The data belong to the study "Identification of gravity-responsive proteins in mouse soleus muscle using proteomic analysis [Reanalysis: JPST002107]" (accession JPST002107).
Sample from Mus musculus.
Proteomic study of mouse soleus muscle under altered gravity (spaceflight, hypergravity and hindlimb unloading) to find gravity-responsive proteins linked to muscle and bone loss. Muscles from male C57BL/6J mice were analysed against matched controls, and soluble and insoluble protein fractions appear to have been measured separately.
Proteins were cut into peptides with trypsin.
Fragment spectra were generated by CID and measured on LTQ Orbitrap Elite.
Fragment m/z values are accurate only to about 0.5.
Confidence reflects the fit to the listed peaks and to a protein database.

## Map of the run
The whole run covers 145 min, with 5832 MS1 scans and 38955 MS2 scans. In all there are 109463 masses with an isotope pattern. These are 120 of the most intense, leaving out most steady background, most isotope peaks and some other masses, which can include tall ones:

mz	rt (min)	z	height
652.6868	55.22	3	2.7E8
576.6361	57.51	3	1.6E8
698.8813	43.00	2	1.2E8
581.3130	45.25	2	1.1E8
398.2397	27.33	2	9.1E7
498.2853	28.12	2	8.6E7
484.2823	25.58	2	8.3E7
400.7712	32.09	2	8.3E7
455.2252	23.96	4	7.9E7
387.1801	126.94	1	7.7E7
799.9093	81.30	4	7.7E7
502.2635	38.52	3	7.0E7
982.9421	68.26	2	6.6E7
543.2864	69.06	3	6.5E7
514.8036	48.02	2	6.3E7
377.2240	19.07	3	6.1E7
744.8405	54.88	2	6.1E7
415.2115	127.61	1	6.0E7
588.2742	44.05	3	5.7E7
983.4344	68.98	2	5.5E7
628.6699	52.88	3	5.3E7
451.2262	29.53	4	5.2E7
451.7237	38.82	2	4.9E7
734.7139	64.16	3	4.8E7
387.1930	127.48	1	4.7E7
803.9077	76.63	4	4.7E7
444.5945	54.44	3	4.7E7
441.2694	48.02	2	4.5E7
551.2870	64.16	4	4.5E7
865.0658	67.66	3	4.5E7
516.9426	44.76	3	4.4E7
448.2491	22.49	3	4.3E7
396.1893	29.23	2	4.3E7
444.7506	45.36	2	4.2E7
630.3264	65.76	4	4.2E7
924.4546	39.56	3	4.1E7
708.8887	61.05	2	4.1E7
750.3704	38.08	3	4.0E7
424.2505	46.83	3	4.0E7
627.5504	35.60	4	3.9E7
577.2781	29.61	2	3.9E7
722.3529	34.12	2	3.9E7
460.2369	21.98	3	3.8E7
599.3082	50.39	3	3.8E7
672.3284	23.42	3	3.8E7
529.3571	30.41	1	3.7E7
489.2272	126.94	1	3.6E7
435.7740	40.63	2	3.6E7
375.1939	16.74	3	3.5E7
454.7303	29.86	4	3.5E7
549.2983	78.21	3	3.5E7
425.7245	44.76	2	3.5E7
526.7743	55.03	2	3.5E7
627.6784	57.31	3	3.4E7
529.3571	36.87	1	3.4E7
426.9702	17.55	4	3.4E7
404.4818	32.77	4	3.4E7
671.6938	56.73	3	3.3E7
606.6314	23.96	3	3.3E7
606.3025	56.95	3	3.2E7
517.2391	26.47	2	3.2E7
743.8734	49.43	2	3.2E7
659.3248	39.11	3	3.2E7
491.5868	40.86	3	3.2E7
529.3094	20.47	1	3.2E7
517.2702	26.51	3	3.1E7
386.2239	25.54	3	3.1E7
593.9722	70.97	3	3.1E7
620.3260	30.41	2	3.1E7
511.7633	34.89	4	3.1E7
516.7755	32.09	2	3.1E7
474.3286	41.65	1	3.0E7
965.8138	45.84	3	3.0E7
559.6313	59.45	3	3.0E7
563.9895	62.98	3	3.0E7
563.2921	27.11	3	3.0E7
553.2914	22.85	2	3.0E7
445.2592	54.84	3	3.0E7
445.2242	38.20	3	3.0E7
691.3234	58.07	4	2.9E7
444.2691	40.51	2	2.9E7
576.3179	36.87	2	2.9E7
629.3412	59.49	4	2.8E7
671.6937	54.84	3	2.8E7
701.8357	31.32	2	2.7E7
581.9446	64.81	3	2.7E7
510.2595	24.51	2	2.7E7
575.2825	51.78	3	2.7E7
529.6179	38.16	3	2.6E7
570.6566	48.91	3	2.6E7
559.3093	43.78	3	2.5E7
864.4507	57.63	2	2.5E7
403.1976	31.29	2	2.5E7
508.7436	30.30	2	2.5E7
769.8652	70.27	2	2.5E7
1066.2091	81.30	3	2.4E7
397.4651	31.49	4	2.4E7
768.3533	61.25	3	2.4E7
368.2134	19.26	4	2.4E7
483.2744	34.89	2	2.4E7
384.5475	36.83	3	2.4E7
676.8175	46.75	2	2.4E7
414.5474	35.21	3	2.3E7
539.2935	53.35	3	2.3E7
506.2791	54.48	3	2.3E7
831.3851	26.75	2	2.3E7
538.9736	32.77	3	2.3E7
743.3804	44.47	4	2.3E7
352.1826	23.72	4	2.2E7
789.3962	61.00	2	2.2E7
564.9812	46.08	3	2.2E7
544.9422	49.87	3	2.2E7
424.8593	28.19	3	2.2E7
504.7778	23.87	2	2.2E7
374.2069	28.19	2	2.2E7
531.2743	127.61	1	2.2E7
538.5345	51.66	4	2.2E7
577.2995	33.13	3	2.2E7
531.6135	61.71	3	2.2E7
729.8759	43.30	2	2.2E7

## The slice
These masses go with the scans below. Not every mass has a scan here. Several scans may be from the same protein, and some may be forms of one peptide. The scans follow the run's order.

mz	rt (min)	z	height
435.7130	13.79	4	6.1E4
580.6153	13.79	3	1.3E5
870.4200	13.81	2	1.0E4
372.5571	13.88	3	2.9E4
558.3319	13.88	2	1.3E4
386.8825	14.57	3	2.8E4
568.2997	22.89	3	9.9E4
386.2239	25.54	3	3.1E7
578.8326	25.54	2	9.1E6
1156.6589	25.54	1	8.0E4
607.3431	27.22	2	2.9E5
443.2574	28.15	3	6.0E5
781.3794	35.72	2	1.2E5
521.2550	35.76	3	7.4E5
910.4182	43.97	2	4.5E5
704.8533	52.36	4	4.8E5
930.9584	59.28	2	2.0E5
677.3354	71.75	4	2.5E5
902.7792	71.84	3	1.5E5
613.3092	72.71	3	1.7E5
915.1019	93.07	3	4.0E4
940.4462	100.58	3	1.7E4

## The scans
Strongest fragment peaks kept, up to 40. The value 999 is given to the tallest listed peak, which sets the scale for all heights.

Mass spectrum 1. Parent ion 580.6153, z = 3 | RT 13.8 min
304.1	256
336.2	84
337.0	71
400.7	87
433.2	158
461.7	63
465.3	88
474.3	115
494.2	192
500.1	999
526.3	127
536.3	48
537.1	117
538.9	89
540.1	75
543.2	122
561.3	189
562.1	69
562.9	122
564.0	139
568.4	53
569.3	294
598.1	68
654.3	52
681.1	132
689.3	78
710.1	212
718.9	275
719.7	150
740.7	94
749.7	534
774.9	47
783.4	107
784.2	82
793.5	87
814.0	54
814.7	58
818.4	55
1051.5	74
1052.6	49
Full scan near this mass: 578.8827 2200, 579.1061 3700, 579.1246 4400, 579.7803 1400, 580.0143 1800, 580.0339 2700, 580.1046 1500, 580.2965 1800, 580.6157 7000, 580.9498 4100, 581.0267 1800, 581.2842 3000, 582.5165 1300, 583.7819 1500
Plausible peptides:
#1 LEHRQEEEQKEER: very strong
Fragment matches:
y2+	304.1
y3+	433.2
y4+	561.3
y5+	689.3
y6+	818.4
y7++	474.3
y8++	538.9
y10++	681.1
y11++	749.7
y11+++	500.1
y12++	814.0
b4+	536.3
b6+	793.5
b7++	461.7
b8+	1051.5
b8++	526.3
b10++	654.3
b11++	718.9
b12++	783.4
y6-H2O++	400.7
y7-H2O++	465.3
b11-H2O++	710.1
y12+++ or y4-H2O+	543.2
b8+ iso1	1052.6

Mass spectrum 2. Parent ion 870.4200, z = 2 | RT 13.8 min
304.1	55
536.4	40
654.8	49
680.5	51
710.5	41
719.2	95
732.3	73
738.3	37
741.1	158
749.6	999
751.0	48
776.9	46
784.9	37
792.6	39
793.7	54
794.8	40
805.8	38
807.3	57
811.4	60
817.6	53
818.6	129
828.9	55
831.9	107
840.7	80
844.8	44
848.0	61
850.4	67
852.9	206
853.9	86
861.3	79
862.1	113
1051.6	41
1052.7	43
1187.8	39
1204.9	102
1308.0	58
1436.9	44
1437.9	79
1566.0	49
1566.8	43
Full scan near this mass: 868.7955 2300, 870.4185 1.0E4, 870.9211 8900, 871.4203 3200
The same neutral mass as scan 1, in a different charge state and at about the same time. Shared peaks include that scan's b4+, b6+, b8+, b11++, y6+ and y11++.
Plausible peptides:
#1 LEHRQEEEQKEER: very strong
Fragment matches:
y6+	818.6
y9+	1204.9
y11++	749.6
b4+	536.4
b6+	793.7
b8+	1051.6
b10+	1308.0
b11+	1436.9
b11++	719.2
b12+	1566.0
y9-NH3+	1187.8
b12+ iso1	1566.8

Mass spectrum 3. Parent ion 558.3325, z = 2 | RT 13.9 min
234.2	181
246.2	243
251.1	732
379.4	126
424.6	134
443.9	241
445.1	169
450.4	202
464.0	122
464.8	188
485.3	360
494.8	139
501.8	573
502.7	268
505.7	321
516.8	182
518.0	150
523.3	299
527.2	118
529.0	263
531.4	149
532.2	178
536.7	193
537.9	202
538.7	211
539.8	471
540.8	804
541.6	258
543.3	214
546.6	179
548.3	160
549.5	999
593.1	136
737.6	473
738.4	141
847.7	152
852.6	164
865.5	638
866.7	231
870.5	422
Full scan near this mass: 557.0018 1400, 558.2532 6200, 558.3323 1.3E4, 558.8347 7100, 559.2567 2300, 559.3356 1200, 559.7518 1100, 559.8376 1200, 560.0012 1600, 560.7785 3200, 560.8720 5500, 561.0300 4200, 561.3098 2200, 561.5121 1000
Plausible peptides:
#1 LHKAYKEVK: very strong
Fragment matches:
y2+	246.2
y6+	737.6
y7+	865.5
y8++	501.8
b2+	251.1
b3+	379.4
b4+	450.4
b7+	870.5
b7-H2O+	852.6
b8++ or y4-H2O+	485.3
parent-H2O++	549.5
y6+ iso1	738.4
y7+ iso1	866.7

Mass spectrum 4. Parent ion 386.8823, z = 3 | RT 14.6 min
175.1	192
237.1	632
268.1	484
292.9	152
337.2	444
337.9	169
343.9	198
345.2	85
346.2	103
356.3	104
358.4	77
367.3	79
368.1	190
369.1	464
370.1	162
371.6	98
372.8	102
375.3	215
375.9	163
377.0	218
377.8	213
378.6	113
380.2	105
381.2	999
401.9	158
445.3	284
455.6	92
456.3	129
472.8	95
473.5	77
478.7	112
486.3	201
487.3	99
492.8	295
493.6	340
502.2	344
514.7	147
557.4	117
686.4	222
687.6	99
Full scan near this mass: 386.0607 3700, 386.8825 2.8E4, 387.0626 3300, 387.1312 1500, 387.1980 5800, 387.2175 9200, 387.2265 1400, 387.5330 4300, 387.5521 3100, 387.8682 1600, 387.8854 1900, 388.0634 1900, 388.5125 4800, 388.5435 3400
Plausible peptides:
#1 LRSEAEAARR: very strong
Fragment matches:
y1+	175.1
y4+	473.5
y4++	237.1
y6++	337.2
y7++	401.9
y7+++	268.1
y8++	445.3
b4+	486.3
b5+	557.4
b6+	686.4
b6++	343.9
b9++	492.8
y4-NH3+	456.3
parent-H2O+++	381.2

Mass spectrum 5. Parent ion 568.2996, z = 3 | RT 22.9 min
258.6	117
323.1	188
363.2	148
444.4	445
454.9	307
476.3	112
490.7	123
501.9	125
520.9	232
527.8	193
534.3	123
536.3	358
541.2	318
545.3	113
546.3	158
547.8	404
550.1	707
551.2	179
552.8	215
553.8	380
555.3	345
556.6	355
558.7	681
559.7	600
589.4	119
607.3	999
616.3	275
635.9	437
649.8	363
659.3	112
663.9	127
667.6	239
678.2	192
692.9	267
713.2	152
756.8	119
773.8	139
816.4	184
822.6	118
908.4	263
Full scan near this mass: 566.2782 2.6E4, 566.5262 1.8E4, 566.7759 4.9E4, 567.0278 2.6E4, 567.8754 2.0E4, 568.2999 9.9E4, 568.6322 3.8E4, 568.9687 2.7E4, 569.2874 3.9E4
Plausible peptides:
#1 RQTTTVELEERGQR: strong
Fragment matches:
y7++	444.4
y9++	558.7
y13++	773.8
b7+	816.4
b9-H2O++	520.9
y11++ or a6+	659.3

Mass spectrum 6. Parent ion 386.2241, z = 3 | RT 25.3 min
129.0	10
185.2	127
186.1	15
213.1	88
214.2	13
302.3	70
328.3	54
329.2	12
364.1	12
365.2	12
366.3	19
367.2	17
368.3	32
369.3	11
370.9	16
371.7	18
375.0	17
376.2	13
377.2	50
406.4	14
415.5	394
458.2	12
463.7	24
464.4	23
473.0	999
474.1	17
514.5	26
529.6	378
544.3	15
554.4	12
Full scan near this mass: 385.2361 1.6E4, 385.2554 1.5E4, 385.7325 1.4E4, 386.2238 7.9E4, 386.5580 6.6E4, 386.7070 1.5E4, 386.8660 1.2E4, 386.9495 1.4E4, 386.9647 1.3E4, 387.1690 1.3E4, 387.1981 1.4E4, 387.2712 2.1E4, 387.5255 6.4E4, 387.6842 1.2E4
Plausible peptides:
#1 VLDPEGKGTIK: very strong
Fragment matches:
y6++	302.3
y8++	415.5
y9++	473.0
y10++	529.6
b2+	213.1
b3+	328.3
y9-H2O++	463.7
a2+	185.2

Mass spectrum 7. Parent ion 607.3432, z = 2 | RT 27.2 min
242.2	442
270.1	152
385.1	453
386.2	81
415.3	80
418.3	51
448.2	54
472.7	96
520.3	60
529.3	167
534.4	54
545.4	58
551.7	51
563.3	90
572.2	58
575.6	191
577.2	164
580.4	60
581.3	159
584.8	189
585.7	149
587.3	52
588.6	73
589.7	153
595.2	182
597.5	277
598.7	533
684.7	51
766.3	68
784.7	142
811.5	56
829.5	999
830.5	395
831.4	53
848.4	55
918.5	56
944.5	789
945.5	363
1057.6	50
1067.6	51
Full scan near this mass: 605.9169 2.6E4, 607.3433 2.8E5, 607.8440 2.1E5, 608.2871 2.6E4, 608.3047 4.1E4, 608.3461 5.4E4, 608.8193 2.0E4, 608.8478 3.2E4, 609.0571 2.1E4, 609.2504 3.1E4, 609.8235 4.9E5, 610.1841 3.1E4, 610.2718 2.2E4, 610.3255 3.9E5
Relative to scan 6, the neutral mass is about 57.02 Da heavier. The peaks in common include scan 6's y8++ and y9++. Shifted by that mass: scan 6's b2+ to 270.1, b3+ to 385.1.
Plausible peptides:
#1 [+57.0215]-VLDPEGKGTIK: moderate
Fragment matches:
y4+	418.3
y8+	829.5
y8++	415.3
y9+	944.5
y9++	472.7
y10+	1057.6
b2+	270.1
b3+	385.1
b10+	1067.6
b10++	534.4
y8-H2O+	811.5
y10-H2O++	520.3
a2+	242.2
y10++ or y5-NH3+	529.3
parent-H2O++	598.7
b3+ iso1	386.2
y8+ iso1	830.5
y9+ iso1	945.5

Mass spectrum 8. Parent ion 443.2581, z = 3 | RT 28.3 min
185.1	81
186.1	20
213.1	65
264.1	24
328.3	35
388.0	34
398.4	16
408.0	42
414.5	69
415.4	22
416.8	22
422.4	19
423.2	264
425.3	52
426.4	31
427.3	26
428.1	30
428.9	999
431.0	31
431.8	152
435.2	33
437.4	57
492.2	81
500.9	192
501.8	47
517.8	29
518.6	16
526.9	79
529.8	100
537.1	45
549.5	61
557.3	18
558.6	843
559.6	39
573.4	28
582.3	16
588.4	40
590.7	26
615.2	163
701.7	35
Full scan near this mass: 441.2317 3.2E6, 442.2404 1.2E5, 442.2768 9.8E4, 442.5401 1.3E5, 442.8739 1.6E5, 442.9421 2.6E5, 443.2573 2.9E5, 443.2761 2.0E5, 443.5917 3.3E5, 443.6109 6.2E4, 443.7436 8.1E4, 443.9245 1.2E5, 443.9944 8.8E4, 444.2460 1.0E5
Plausible peptides: not identified

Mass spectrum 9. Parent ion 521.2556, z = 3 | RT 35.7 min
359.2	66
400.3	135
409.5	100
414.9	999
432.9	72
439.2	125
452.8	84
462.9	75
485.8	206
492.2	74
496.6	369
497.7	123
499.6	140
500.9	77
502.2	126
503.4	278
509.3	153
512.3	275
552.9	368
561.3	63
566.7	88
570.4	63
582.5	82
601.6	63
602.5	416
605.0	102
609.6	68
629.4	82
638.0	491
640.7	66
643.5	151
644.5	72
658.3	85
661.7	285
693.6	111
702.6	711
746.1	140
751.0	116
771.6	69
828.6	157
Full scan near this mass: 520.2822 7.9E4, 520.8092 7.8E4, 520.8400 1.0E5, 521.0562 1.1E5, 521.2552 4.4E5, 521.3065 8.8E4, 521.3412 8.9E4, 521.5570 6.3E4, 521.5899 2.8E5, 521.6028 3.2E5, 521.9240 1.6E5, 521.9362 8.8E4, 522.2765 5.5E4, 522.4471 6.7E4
Plausible peptides:
#1 ASEAVVTGDYDAVHK: very strong
Fragment matches:
y8++	452.8
y9++	503.4
y10++	552.9
y11++	602.5
y12++	638.0
y13++	702.6
y14++	746.1
b4+	359.2
b7+	658.3

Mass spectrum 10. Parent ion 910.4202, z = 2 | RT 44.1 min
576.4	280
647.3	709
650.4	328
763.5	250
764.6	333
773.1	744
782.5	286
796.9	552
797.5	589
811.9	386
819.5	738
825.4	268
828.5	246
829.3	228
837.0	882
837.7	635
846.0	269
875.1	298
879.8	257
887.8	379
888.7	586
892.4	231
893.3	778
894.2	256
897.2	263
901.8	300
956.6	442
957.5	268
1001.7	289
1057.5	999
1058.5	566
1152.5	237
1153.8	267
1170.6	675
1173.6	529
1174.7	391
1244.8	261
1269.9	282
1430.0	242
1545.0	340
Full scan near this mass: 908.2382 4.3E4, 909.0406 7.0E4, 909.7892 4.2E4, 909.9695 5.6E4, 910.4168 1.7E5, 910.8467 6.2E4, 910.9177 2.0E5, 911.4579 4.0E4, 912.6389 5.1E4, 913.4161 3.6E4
Plausible peptides:
#1 NIC[+57.0215]YVITHGDAK[+57.0215]DQE: moderate
#2 NIC[+57.0215]YVITHGDAKD[+57.0215]QE: very weak
Too few site-determining ions to place the modification firmly.
Fragment matches for the leading candidate:
y4+	576.4
y5+	647.3
y7+	819.5
y8+	956.6
y9+	1057.5
y10+	1170.6
y11+	1269.9
y13++	796.9
b5+	650.4
b6+	763.5
b8+	1001.7
b10+	1173.6
b11+	1244.8
b12+	1430.0
b13+	1545.0
b13++	773.1
b14++	837.0
y10-H2O+	1152.5
parent-H2O++	901.8
y8+ iso1	957.5
y9+ iso1	1058.5
b10+ iso1	1174.7

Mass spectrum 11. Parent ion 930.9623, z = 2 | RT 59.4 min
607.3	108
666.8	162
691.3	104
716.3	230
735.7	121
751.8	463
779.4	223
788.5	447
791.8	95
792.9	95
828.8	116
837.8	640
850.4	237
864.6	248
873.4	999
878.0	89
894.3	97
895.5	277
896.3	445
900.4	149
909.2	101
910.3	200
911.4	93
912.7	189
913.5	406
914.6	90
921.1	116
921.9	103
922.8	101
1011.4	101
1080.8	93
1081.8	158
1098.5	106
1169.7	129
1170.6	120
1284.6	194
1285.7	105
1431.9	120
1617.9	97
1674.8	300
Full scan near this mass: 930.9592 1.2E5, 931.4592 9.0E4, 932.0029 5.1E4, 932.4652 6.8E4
Plausible peptides:
#1 N[+0.9840]YLGKDAGFDSEIFKR: weak
#2 NYLGKDAGFDSEIFKR at M+1: very weak
Deamidation and a 13C precursor both add about 1 Da.
Fragment matches for the leading candidate:
y6+	779.4
y7+	894.3
y9+	1098.5
y11+	1284.6
y13++	735.7
y15++	873.4
y15-H2O++	864.6
y10+ or b11+	1169.7
y11+ iso1	1285.7

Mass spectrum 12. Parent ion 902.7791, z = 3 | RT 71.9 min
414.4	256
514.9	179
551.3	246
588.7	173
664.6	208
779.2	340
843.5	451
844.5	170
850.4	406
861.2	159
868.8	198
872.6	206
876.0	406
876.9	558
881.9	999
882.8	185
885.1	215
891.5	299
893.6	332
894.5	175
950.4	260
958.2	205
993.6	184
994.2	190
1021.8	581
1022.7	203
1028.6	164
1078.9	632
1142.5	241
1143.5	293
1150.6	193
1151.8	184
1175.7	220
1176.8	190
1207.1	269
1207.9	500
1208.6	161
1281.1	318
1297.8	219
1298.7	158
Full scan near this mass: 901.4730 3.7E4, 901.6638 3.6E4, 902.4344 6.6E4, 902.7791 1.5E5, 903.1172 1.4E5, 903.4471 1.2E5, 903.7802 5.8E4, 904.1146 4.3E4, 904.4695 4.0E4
Plausible peptides:
#1 KRIEGGSSNVFSM[+15.9949]FEQTQIQEFK: very strong
Fragment matches:
y4+	551.3
y5+	664.6
y7+	893.6
y8+	1021.8
y9+	1150.6
y10+	1297.8
b10+	1028.6
b10++	514.9
b11+	1175.7
b11++	588.7
b14++	779.2
b15++	843.5
b17++	958.2
b19++	1078.9
b20++	1142.5
b21++	1207.1
b22++	1281.1
y7+ iso1	894.5
y8+ iso1	1022.7
b11+ iso1	1176.8
y10+ iso1	1298.7

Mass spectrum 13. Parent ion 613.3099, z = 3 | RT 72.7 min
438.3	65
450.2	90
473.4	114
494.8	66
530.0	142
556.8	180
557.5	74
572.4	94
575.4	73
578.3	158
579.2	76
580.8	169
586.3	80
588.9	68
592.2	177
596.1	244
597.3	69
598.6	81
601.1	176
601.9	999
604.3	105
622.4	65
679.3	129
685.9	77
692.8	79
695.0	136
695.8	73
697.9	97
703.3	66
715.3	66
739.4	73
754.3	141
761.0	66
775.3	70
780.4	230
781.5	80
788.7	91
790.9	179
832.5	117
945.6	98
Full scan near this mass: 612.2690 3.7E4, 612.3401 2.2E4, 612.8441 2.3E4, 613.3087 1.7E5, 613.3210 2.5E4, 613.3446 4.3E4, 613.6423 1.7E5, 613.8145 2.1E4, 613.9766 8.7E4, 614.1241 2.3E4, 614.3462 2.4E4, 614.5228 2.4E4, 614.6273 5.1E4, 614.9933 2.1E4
Plausible peptides:
#1 K[+57.0215]QFLEELLTTQC[+57.0215]DR: very weak
#2 [+57.0215]-KQFLEELLTTQC[+57.0215]DR: very weak
#3 KQFLE[+57.0215]ELLTTQC[+57.0215]DR: very weak
Too few site-determining ions to place the modification firmly.
Fragment matches for the leading candidate:
y3+	450.2
y4+	578.3
y5+	679.3
y6+	780.4
b5+	703.3
b6+	832.5
b7+	945.6
b7++	473.4
b8++	530.0
b9++	580.8
b11++	695.0
y7-H2O++	438.3
y8-H2O++	494.8
b11-H2O++	685.9
y4+ iso1	579.2
y6+ iso1	781.5

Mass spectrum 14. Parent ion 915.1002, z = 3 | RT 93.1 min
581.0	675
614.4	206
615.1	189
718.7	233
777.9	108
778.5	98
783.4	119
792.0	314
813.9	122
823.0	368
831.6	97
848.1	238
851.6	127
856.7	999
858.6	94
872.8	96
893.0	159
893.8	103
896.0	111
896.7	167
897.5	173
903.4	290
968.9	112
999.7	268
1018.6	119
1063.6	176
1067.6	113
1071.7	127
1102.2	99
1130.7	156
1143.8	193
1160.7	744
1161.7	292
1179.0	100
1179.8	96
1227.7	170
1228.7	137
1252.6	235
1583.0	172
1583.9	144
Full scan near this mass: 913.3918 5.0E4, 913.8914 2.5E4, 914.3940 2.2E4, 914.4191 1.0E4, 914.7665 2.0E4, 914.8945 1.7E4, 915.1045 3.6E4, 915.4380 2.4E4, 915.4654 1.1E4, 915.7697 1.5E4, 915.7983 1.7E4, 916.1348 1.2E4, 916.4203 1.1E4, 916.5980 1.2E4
Plausible peptides:
#1 FSQEEIKNMWAAFPPDVGGNVDYK at M+1: weak
Fragment matches:
y8+	851.6
y10+	1063.6
y11+	1160.7
y11++	581.0
b12++	718.7
b13+	1583.0
b13++	792.0
b14-H2O++	831.6
y11+ iso1	1161.7
b13+ iso1	1583.9

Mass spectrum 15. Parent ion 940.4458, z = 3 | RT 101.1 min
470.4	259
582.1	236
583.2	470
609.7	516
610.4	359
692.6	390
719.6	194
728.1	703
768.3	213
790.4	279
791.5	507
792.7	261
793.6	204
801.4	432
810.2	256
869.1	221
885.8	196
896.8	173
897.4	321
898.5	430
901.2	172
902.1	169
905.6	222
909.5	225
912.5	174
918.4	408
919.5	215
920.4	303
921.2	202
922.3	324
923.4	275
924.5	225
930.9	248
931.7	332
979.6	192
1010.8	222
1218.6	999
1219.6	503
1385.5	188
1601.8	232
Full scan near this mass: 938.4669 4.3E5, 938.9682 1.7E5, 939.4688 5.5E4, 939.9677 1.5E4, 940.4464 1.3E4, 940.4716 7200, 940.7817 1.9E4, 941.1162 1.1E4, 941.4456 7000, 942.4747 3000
Plausible peptides:
#1 [+57.0215]-FSKEEIDQMFAAFPPDVTGNLDYK: very weak
#2 FSK[+57.0215]EEIDQMFAAFPPDVTGNLDYK: very weak
Too few site-determining ions to place the modification firmly.
Fragment matches for the leading candidate:
y7+	810.2
y8+	909.5
y11+	1218.6
y11++	609.7
b6+	791.5
b9++	583.2
b11++	692.6
b12++	728.1
b13+	1601.8
b13++	801.4
b15++	898.5
y11+ iso1	1219.6

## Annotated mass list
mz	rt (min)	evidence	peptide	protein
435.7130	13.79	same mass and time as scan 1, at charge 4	LEHRQEEEQKEER	Myom3
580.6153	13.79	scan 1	LEHRQEEEQKEER	Myom3
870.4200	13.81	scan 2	LEHRQEEEQKEER	Myom3
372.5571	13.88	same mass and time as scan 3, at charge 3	LHKAYKEVK	Atp5pb
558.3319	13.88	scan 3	LHKAYKEVK	Atp5pb
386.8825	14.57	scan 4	LRSEAEAARR	Plec
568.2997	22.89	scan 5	RQTTTVELEERGQR	Myom3
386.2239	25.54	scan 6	VLDPEGKGTIK	Myl11
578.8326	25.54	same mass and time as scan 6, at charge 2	VLDPEGKGTIK	Myl11
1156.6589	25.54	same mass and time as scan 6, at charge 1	VLDPEGKGTIK	Myl11
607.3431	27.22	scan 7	[+57.0215]-VLDPEGKGTIK (uncertain)	Myl11, if the peptide is right
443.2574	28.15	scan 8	unassigned	-
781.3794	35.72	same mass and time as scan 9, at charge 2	ASEAVVTGDYDAVHK	Myom3
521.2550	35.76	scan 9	ASEAVVTGDYDAVHK	Myom3
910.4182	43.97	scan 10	NIC[+57.0215]YVITHGDAK[+57.0215]DQE (site uncertain)	Myl11
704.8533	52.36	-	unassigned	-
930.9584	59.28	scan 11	N[+0.9840]YLGKDAGFDSEIFKR (uncertain)	Myom3
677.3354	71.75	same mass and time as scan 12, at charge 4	KRIEGGSSNVFSM[+15.9949]FEQTQIQEFK	Myl2
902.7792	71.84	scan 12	KRIEGGSSNVFSM[+15.9949]FEQTQIQEFK	Myl2
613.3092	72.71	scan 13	K[+57.0215]QFLEELLTTQC[+57.0215]DR (only a guess)	Myl11, if the peptide is right
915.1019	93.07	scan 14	FSQEEIKNMWAAFPPDVGGNVDYK at M+1 (uncertain)	Myl11, if the peptide is right
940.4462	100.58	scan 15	[+57.0215]-FSKEEIDQMFAAFPPDVTGNLDYK (only a guess)	Myl2, if the peptide is right

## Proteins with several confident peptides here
- Scans 1, 2, 5, 9 and 11: 4 peptides of Myomesin-3 (Myom3, A2ABU4). These scans cover residues 24-36, 87-100, 249-264 and 462-476 of its 1439 residues.
- Scans 6 and 10: 2 peptides of Myosin regulatory light chain 11 (Myl11, P97457). These scans cover residues 106-116 and 155-169 of its 169 residues. Scans 7, 13 and 14 may belong here too.